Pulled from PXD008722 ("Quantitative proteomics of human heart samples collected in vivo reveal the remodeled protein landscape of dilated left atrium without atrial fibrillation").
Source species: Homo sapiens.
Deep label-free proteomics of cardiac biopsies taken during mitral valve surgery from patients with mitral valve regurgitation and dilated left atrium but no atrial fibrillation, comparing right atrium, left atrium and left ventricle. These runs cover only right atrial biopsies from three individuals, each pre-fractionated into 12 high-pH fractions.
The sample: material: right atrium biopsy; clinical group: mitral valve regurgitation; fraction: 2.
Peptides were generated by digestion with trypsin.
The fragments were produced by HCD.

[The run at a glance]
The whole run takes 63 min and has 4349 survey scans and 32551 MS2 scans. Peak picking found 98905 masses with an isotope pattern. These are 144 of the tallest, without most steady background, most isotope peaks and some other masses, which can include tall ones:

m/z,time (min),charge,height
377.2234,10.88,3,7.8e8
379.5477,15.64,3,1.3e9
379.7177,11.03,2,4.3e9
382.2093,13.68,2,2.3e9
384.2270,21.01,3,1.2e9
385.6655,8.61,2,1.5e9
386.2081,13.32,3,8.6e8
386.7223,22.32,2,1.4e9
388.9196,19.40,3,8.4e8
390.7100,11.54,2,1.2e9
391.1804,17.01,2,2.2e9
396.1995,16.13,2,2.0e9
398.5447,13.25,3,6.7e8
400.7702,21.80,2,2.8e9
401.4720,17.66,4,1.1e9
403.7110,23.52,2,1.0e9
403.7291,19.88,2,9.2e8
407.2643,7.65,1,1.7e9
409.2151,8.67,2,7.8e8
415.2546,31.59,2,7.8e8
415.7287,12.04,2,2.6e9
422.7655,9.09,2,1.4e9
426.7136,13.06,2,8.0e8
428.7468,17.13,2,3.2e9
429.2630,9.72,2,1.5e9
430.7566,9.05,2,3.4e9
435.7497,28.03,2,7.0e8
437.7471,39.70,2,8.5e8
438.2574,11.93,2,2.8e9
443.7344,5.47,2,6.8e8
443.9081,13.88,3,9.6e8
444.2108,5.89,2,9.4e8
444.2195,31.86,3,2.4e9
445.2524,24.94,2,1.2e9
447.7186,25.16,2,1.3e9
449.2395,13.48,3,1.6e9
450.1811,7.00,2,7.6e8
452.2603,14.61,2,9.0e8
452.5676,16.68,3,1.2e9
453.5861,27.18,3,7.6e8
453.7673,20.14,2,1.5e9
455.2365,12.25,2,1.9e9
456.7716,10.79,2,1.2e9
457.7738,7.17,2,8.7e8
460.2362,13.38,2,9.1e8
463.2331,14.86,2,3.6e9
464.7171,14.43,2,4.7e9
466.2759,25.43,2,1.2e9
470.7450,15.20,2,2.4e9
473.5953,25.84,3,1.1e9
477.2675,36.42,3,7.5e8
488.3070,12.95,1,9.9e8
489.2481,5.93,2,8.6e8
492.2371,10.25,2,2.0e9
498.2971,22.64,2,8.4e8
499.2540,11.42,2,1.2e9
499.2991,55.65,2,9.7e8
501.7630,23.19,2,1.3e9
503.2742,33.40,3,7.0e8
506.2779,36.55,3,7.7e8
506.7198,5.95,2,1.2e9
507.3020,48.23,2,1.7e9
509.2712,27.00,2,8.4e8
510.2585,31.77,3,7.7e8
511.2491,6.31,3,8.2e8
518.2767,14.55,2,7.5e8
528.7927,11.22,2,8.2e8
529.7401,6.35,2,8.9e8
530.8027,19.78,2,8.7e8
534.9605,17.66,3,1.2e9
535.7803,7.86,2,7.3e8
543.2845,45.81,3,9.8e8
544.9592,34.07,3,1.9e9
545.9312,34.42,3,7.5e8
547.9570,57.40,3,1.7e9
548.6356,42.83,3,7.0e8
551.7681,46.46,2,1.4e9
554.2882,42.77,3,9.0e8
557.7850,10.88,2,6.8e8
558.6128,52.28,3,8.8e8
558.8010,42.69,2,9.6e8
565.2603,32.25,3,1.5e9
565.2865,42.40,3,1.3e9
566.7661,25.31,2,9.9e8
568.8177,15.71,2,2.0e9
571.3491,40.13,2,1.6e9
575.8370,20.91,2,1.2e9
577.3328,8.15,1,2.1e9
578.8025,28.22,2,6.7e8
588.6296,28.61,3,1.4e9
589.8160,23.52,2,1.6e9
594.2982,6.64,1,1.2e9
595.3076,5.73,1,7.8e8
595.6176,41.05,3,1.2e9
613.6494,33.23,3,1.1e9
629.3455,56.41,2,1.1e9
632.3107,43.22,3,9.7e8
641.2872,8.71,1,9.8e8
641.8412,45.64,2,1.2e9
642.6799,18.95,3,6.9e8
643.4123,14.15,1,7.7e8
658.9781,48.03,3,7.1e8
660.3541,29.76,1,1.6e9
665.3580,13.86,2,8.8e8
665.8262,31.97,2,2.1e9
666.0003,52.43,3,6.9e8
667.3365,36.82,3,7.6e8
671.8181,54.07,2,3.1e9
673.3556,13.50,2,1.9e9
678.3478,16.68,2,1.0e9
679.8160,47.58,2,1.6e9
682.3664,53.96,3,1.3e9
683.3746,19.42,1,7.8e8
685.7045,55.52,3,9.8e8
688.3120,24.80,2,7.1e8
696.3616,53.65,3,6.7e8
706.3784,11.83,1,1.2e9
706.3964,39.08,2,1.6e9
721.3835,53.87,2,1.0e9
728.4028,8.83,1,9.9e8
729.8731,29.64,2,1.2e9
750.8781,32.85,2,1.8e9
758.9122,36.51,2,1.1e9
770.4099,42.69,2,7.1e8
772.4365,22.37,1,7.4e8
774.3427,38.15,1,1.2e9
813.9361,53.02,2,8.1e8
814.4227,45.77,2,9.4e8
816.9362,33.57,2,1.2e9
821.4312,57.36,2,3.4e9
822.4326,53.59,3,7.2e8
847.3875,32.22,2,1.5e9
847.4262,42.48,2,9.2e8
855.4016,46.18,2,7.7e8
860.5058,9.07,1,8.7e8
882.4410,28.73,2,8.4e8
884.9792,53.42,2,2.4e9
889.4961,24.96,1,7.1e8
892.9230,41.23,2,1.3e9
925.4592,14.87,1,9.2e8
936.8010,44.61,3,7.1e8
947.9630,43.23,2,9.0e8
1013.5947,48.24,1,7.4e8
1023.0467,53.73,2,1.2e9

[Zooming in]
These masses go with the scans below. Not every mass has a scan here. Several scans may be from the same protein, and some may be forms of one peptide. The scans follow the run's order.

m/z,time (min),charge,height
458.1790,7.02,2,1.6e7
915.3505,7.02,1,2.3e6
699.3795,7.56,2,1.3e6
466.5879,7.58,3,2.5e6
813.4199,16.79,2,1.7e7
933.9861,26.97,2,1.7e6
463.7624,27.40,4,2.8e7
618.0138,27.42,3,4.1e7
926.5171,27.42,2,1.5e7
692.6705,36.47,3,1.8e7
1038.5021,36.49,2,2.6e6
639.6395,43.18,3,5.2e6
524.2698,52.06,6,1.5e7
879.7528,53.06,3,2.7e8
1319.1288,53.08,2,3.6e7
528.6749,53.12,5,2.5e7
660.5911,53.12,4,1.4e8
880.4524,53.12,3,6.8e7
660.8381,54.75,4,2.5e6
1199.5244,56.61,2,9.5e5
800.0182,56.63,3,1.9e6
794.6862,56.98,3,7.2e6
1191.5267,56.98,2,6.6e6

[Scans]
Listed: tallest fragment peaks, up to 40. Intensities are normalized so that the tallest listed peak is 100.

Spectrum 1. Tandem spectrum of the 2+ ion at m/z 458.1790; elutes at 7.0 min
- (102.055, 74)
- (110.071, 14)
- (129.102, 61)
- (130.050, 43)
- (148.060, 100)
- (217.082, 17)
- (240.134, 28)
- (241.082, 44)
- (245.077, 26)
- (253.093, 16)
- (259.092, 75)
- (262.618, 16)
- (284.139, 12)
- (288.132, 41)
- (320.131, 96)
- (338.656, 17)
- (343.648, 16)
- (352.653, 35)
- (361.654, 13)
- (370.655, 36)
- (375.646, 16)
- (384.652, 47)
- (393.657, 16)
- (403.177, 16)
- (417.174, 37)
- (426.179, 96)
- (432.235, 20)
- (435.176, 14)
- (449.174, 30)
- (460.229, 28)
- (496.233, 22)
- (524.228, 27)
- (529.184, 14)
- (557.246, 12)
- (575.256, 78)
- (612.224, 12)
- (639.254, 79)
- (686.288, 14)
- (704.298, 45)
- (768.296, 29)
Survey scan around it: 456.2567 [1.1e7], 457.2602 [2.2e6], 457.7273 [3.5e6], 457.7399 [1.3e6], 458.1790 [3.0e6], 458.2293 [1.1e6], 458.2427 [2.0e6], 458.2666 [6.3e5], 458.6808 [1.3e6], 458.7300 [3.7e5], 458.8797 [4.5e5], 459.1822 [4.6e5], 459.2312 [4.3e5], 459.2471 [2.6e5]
Candidates:
  [Gln->pyro-Glu]-QKM[Oxidation]HDEE 99%
From: Myosin-6 (MYH6, P13533)
Peak assignments:
148.06	y1
426.18	precursor-CH4SO^2
320.13	b5^2
639.25	b5
575.26	b5-CH4SO
259.09	y2-H2O
102.06	E immonium
384.65	b6^2
704.30	b6-CH4SO
130.05	y1-H2O
449.17	precursor-H2O^2
768.30	b6
240.13	b2
460.23	b4-CH4SO
524.23	b4
245.08	int. DE
496.23	a4
217.08	int. DE-CO
253.09	int. HD
262.62	b4^2
393.66	y6-H2O^2
375.65	b6-H2O^2
110.07	H immonium
529.18	y4
612.22	y5-CH4SO

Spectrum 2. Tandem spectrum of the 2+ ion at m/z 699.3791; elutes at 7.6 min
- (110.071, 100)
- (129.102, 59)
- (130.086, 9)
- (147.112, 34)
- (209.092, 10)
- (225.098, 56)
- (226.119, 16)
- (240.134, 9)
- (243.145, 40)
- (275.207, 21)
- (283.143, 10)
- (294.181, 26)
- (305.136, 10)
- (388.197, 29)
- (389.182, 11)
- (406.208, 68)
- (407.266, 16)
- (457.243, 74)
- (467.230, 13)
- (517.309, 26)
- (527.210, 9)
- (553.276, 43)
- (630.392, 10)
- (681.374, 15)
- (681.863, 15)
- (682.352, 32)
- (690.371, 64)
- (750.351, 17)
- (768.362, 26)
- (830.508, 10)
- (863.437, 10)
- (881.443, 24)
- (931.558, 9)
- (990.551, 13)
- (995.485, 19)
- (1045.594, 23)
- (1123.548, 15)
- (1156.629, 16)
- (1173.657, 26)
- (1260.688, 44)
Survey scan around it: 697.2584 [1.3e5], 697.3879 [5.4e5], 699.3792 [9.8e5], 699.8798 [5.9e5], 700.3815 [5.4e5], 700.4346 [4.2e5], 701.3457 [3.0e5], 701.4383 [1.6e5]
Candidates:
  HSQNTSLINQKK 99%
From: Myosin-6 (MYH6, P13533) (or a close relative)
Peak assignments:
110.07	H immonium
690.37	precursor-H2O^2
129.10	y1-H2O
225.10	b2
1260.69	y11
553.28	b10-H2O^2
147.11	y1
517.31	y4
768.36	b7
1173.66	y10
881.44	b8
1045.59	y9
275.21	y2
995.49	b9
750.35	b7-H2O
1156.63	y10-NH3
1123.55	b10
830.51	y7
630.39	y5
863.44	b8-H2O
130.09	y1-NH3
931.56	y8

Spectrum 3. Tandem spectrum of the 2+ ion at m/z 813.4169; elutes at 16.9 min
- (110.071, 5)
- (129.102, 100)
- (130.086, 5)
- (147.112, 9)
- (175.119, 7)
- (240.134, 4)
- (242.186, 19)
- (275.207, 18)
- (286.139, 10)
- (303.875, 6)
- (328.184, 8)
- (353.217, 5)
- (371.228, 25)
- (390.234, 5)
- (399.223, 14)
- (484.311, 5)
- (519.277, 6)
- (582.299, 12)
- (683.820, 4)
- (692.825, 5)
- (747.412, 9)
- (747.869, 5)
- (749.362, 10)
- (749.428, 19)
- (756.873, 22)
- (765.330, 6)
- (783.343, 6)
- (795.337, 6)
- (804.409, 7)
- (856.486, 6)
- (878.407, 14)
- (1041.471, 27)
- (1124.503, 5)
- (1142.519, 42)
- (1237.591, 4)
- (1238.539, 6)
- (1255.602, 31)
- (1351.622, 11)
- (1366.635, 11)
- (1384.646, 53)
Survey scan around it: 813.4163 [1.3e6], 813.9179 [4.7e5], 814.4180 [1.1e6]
Candidates:
  IKELTYQ[Deamidated]TEEDKK 99%
From: Myosin-6 (MYH6, P13533)
Peak assignments:
129.10	y1-H2O
1384.65	y11
1142.52	y9
1255.60	y10
1041.47	y8
371.23	b3
756.87	y12^2
242.19	b2
275.21	y2
878.41	y7
1366.64	y11-H2O
1351.62	b11
749.36	y6
147.11	y1
804.41	precursor-H2O^2
519.28	y4
390.23	y3
1124.50	y9-H2O
353.22	b3-H2O
692.83	y11^2
484.31	b4
747.87	y12-H2O^2
130.09	y1-NH3
1237.59	y10-H2O
683.82	y11-H2O^2

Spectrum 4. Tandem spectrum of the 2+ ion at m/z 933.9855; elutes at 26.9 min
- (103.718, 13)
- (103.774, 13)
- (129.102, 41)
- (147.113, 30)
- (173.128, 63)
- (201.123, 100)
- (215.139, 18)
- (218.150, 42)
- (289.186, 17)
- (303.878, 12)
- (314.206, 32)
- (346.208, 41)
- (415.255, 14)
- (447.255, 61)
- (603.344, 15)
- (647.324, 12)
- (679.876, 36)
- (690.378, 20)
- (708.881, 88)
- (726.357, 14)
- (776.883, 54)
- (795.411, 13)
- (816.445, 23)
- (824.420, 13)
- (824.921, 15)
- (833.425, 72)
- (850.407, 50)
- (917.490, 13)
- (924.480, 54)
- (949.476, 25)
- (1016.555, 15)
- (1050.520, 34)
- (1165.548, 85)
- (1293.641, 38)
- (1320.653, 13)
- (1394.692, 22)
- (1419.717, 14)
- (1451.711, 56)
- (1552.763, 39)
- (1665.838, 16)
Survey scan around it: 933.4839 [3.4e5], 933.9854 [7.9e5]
Candidates: unknown

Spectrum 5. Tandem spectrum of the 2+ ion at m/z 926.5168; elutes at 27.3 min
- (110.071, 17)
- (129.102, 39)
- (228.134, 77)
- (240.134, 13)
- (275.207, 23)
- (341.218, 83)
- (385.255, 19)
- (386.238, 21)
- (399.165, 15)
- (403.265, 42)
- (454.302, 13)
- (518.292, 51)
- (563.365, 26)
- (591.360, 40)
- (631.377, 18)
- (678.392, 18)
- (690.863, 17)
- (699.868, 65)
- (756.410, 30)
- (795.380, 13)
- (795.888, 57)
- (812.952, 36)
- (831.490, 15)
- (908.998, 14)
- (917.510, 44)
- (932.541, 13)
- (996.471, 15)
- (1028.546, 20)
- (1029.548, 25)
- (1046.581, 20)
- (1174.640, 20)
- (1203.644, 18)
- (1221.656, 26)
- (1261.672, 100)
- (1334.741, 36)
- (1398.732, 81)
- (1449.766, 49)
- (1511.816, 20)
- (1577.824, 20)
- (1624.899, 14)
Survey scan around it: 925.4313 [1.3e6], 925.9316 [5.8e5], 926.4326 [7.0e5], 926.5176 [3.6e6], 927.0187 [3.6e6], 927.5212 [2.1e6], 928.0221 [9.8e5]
Relative to scan 2, this peptide measures about 454.28 Da heavier. Shared peaks include scan 2's y2. Shifted by that mass: that scan's b9 to 1449.77 (b13 here), b10 to 1577.82 (b14 here).
Candidates:
  VQLLHSQNTSLIN[Deamidated]QKK 99%
From: Myosin-6 (MYH6, P13533) (or a close relative)
Peak assignments:
1261.67	y11
341.22	b3
1398.73	y12
228.13	b2
699.87	y12^2
518.29	y4
1449.77	b13
917.51	precursor-H2O^2
403.27	y3
591.36	b5
129.10	y1-H2O
812.95	y14^2
1334.74	b12
756.41	y13^2
563.37	a5
1221.66	b11
1029.55	y9-NH3
275.21	y2
386.24	y3-NH3
1174.64	y10
1046.58	y9
1511.82	y13
1577.82	b14
385.26	y3-H2O
631.38	y5
1203.64	b11-H2O
678.39	b6
110.07	H immonium
690.86	y12-H2O^2
831.49	y7
1624.90	y14
454.30	b4
932.54	y8

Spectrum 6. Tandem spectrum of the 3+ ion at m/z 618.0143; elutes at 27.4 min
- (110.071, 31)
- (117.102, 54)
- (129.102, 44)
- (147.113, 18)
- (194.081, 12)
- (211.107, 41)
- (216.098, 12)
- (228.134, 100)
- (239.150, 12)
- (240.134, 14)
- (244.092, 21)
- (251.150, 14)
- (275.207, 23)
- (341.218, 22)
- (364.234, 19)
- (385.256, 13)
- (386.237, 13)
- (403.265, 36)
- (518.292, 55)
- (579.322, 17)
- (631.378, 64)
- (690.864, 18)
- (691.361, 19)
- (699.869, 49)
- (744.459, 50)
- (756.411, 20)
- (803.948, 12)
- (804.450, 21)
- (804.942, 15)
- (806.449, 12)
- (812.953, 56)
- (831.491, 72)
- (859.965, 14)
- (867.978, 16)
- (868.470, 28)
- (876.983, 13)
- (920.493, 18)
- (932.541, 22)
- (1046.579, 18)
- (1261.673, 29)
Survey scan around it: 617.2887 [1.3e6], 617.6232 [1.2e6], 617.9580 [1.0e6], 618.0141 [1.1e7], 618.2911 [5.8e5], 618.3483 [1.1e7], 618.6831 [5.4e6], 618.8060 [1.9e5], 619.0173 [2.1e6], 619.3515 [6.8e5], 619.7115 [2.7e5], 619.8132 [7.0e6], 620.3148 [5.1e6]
The same neutral mass as scan 5, in a different charge state and at about the same time. Shared peaks include that scan's y5, y7, y8, y9, y11, y12^2, y13^2 and y14^2.
Candidates:
  VQLLHSQNTSLIN[Deamidated]QKK 98%
From: Myosin-6 (MYH6, P13533) (or a close relative)
Peak assignments:
228.13	b2
831.49	y7
631.38	y5
812.95	y14^2
518.29	y4
744.46	y6
699.87	y12^2
129.10	y1-H2O
211.11	b2-NH3
403.27	y3
110.07	H immonium
1261.67	y11
868.47	y15-NH3^2
275.21	y2
932.54	y8
341.22	b3
804.45	y14-H2O^2 iso1
244.09	int. N[Deamidated]Q
756.41	y13^2
364.23	int. LLH
691.36	y12-NH3^2
920.49	b8
147.11	y1
690.86	y12-H2O^2
1046.58	y9
867.98	y15-H2O^2
251.15	int. LH
386.24	y3-NH3
876.98	y15^2
385.26	y3-H2O
803.95	y14-H2O^2
806.45	b7
216.10	int. SQ

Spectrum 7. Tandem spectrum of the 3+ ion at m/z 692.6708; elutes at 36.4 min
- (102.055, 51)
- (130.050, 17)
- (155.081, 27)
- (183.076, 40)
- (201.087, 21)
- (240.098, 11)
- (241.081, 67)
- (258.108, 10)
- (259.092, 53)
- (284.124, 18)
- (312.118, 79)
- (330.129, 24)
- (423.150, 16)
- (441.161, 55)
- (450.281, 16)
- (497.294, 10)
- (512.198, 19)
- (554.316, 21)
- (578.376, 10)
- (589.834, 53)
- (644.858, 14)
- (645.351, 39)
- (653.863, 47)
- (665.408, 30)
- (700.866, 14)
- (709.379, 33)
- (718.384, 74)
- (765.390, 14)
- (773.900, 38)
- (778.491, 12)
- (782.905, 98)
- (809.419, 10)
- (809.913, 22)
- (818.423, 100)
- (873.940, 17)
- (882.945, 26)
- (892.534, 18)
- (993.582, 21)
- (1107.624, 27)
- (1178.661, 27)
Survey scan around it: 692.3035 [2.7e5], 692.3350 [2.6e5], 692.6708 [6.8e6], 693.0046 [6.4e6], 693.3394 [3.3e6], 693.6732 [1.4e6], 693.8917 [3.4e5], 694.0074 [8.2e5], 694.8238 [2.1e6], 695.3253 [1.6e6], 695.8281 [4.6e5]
Candidates:
  [Gln->pyro-Glu]-QAEEAEEQANTNLSKFRK 99%
From: Myosin-6 (MYH6, P13533) (or a close relative)
Peak assignments:
818.42	y14^2
782.91	y13^2
312.12	b3
718.38	y12^2
241.08	int. EE-H2O
441.16	b4
259.09	int. EE
589.83	y10^2
102.06	E immonium
653.86	y11^2
183.08	b2
645.35	y11-NH3^2
773.90	y13-H2O^2
709.38	y12-H2O^2
665.41	y5
1107.62	y9
155.08	a2
1178.66	y10
882.95	y15^2
330.13	int. AEE
809.91	y14-NH3^2
993.58	y8
201.09	int. AE
554.32	y9^2
512.20	b5
892.53	y7
284.12	a3
873.94	y15-H2O^2
423.15	b4-H2O
450.28	y3
644.86	y11-H2O^2
778.49	y6
240.10	int. EQ-H2O
578.38	y4
809.42	y14-H2O^2
258.11	int. EQ
497.29	y8^2

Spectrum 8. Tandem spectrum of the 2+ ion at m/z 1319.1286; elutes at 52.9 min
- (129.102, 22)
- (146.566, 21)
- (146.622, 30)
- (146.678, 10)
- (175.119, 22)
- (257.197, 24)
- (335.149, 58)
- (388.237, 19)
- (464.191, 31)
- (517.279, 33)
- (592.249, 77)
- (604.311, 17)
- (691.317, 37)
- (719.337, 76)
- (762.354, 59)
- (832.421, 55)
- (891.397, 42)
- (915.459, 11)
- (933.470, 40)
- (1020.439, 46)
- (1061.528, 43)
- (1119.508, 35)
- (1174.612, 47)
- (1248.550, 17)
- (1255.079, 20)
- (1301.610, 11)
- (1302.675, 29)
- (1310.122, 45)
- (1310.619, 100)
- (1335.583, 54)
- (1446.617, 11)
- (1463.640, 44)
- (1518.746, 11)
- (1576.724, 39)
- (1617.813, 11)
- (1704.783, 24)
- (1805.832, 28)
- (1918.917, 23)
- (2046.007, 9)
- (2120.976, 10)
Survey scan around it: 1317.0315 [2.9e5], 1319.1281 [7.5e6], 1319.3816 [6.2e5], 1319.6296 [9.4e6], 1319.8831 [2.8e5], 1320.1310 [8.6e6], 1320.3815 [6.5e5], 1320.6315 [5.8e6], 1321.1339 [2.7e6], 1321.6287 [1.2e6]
Candidates:
  KKMESDLTQLQSEVEEAVQEC[Carbamidomethyl]R 99%
From: Myosin-6 (MYH6, P13533)
Peak assignments:
1310.62	precursor-NH3^2
592.25	y4
719.34	b6
762.35	y6
335.15	y2
832.42	b7
1335.58	y11
1174.61	b10
1020.44	y8
1310.12	precursor-H2O^2
1463.64	y12
1061.53	b9
891.40	y7
933.47	b8
1576.72	y13
691.32	y5
1119.51	y9
517.28	b4
464.19	y3
1302.68	b11
1805.83	y15
1704.78	y14
257.20	b2
1918.92	y16
175.12	y1
1255.08	y21^2
388.24	b3
1248.55	y10
604.31	b5
1617.81	b14
1446.62	y12-NH3
1518.75	b13
915.46	b8-H2O
2120.98	y18
2046.01	b18

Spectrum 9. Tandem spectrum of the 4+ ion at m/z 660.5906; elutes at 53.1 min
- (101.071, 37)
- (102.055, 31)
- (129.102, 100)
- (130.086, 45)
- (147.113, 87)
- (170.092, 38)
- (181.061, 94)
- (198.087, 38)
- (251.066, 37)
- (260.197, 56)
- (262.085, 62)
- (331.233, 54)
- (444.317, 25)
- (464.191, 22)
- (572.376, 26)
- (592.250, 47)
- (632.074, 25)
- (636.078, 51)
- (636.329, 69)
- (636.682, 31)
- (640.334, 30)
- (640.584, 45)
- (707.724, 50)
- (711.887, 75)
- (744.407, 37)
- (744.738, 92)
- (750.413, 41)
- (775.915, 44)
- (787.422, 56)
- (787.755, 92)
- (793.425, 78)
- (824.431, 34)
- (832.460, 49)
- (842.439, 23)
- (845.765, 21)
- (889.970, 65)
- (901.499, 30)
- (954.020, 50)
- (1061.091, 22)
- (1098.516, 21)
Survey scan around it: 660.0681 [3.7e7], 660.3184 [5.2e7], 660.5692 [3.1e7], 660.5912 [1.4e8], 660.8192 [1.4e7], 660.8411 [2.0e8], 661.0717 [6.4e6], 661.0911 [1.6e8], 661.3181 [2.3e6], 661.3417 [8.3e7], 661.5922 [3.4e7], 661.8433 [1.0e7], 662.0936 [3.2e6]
Candidates:
  NM[Oxidation]EQTIKDLQHRLDEAEQIALK 99%
From: Myosin-6 (MYH6, P13533) (or a close relative)
Peak assignments:
129.10	y1-H2O
147.11	y1
793.43	y20^3
711.89	y12^2
889.97	y15^2
262.09	b2
260.20	y2
331.23	y3
954.02	y16^2
707.72	y18^3
832.46	y14^2
130.09	y1-NH3
775.92	y13^2
750.41	y19^3
198.09	b2-CH4SO
101.07	Q immonium
102.06	E immonium
901.50	y8
572.38	y5
444.32	y4
842.44	y21^3
1061.09	y18^2
1098.52	b18^2

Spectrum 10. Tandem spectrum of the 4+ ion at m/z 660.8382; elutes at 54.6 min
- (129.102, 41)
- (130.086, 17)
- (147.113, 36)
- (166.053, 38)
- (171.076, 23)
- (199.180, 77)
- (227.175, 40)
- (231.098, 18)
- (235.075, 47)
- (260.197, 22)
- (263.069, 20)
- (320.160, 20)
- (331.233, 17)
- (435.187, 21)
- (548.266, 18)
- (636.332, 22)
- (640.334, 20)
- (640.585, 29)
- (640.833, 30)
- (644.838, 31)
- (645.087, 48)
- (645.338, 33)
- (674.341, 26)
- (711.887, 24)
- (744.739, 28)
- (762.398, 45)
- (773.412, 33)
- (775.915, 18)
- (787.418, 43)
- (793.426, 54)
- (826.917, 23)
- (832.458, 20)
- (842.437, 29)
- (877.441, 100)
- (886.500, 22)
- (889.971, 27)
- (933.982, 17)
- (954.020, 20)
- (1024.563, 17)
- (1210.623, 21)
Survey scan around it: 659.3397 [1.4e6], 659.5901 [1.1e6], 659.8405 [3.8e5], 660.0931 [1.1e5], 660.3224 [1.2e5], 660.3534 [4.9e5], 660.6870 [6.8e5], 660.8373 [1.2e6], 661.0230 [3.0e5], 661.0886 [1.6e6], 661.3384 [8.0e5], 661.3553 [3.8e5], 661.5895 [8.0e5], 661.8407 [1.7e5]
Relative to scan 9, the neutral mass is about 0.99 Da heavier. Shared peaks include scan 9's y3, y12^2, y13^2, y14^2, y15^2, y16^2, y20^3 and y21^3. Shifted by that mass: that scan's b2 to 263.07.
Candidates:
  N[Deamidated]M[Oxidation]EQTIKDLQHRLDEAEQIALK 85%
From: Myosin-6 (MYH6, P13533) (or a close relative)
Peak assignments:
793.43	y20^3
645.09	precursor-CH4SO^4 iso1
235.08	a2
129.10	y1-H2O
147.11	y1
645.34	precursor-CH4SO^4 iso2
644.84	precursor-CH4SO^4
842.44	y21^3
889.97	y15^2
711.89	y12^2
260.20	y2
954.02	y16^2
263.07	b2
832.46	y14^2
775.92	y13^2
331.23	y3
130.09	y1-NH3

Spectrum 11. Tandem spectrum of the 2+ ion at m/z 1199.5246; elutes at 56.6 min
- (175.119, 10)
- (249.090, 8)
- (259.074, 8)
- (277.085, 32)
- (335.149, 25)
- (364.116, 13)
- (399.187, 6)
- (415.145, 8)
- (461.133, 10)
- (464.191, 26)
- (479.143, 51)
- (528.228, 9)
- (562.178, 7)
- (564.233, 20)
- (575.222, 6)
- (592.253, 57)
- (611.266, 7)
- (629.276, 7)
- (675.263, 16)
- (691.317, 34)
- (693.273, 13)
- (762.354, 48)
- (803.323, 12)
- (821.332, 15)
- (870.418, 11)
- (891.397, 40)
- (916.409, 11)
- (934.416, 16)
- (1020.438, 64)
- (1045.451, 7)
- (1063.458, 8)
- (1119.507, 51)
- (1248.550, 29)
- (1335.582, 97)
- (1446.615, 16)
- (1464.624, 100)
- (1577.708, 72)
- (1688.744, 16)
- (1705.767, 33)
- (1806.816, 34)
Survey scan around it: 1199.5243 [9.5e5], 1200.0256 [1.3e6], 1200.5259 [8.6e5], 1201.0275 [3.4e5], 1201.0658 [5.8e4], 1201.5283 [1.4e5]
Compared with scan 8, the neutral mass is about 239.21 Da lighter. Recurring here: scan 8's y4, y5, y6, y7, y8, y9, y10 and y11. Moved by the same mass: that scan's b11 to 1063.46 (b9 here).
Candidates:
  M[Oxidation]ESDLTQLQ[Deamidated]SEVEEAVQEC[Carbamidomethyl]R 99%
From: Myosin-6 (MYH6, P13533)
Peak assignments:
1464.62	y12
1335.58	y11
1577.71	y13
1020.44	y8
592.25	y4
1119.51	y9
479.14	b4
762.35	y6
891.40	y7
691.32	y5
1705.77	y14
277.09	b2
1248.55	y10
464.19	y3
335.15	y2
675.26	b6-H2O
934.42	b8
1688.74	y14-NH3
1446.62	y12-H2O
821.33	b7
693.27	b6
364.12	b3
803.32	b7-H2O
916.41	b8-H2O
870.42	b8-CH4SO
175.12	y1
461.13	b4-H2O
528.23	b5-CH4SO
249.09	a2
259.07	b2-H2O
1063.46	b9
415.15	b4-CH4SO
1045.45	b9-H2O
629.28	b6-CH4SO
575.22	y4-NH3

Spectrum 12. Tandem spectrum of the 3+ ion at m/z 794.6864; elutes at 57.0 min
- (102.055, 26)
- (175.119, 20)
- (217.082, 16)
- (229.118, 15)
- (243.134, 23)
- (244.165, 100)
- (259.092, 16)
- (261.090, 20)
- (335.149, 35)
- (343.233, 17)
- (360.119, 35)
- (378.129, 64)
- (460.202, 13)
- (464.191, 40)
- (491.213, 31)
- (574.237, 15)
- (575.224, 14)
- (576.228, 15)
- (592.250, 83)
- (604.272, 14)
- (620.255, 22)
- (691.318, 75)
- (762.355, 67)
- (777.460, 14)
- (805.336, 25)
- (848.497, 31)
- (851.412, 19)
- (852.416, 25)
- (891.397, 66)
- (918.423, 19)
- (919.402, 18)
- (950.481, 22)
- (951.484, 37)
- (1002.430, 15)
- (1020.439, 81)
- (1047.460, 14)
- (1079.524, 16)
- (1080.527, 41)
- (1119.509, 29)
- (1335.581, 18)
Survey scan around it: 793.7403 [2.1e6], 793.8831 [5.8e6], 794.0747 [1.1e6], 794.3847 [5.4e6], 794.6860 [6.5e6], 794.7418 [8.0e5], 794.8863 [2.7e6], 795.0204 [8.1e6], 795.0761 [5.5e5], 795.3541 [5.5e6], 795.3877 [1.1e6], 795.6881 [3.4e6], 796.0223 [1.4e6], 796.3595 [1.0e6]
Against scan 11, this peptide measures about 16.00 Da lighter. Recurring here: that scan's y3, y4, y5, y6, y7, y8, y9 and y11. Shifted by that mass: that scan's b2 to 261.09, b7 to 805.34, b8 to 918.42, b9 to 1047.46.
Candidates:
  MESDLTQLQ[Deamidated]SEVEEAVQEC[Carbamidomethyl]R 90%
From: Myosin-6 (MYH6, P13533)
Peak assignments:
592.25	y4
1020.44	y8
691.32	y5
762.36	y6
891.40	y7
464.19	y3
335.15	y2
1119.51	y9
102.06	E immonium
805.34	b7
243.13	int. LQ[Deamidated]
175.12	y1
261.09	b2
918.42	b8
1335.58	y11
259.09	int. EE
217.08	int. ES
574.24	y4-H2O
576.23	b5
229.12	int. DL
1002.43	y8-H2O
575.22	y4-NH3
1047.46	b9

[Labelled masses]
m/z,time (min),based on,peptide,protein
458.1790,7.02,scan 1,[Gln->pyro-Glu]-QKM[Oxidation]HDEE,MYH6
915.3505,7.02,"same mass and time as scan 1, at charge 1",[Gln->pyro-Glu]-QKM[Oxidation]HDEE,MYH6
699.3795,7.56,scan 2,HSQNTSLINQKK,MYH6 (or a close relative)
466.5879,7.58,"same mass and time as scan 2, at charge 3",HSQNTSLINQKK,MYH6 (or a close relative)
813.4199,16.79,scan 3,IKELTYQ[Deamidated]TEEDKK,MYH6
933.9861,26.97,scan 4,unlabelled,-
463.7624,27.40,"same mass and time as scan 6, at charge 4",VQLLHSQNTSLIN[Deamidated]QKK,MYH6 (or a close relative)
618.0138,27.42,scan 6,VQLLHSQNTSLIN[Deamidated]QKK,MYH6 (or a close relative)
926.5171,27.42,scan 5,VQLLHSQNTSLIN[Deamidated]QKK,MYH6 (or a close relative)
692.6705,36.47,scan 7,[Gln->pyro-Glu]-QAEEAEEQANTNLSKFRK,MYH6 (or a close relative)
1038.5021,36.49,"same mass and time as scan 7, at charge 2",[Gln->pyro-Glu]-QAEEAEEQANTNLSKFRK,MYH6 (or a close relative)
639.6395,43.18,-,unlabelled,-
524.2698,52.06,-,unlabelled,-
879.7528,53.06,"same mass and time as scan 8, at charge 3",KKMESDLTQLQSEVEEAVQEC[Carbamidomethyl]R,MYH6
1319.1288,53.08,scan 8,KKMESDLTQLQSEVEEAVQEC[Carbamidomethyl]R,MYH6
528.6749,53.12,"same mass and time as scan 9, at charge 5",NM[Oxidation]EQTIKDLQHRLDEAEQIALK,MYH6 (or a close relative)
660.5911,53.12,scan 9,NM[Oxidation]EQTIKDLQHRLDEAEQIALK,MYH6 (or a close relative)
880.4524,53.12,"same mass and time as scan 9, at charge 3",NM[Oxidation]EQTIKDLQHRLDEAEQIALK,MYH6 (or a close relative)
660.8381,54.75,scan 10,N[Deamidated]M[Oxidation]EQTIKDLQHRLDEAEQIALK,MYH6 (or a close relative)
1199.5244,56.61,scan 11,M[Oxidation]ESDLTQLQ[Deamidated]SEVEEAVQEC[Carbamidomethyl]R,MYH6
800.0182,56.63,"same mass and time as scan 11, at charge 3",M[Oxidation]ESDLTQLQ[Deamidated]SEVEEAVQEC[Carbamidomethyl]R,MYH6
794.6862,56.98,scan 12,MESDLTQLQ[Deamidated]SEVEEAVQEC[Carbamidomethyl]R,MYH6
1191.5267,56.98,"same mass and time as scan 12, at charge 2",MESDLTQLQ[Deamidated]SEVEEAVQEC[Carbamidomethyl]R,MYH6

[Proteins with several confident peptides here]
- Scans 1, 2, 3, 5, 6, 7, 8, 9, 10, 11 and 12: 8 peptides of Myosin-6 (MYH6, P13533). These scans cover residues 1715-1751, 1787-1808, 1849-1861, 1883-1900 and 1933-1939 of its 1939 residues. 4 of the peptides could also come from a close relative.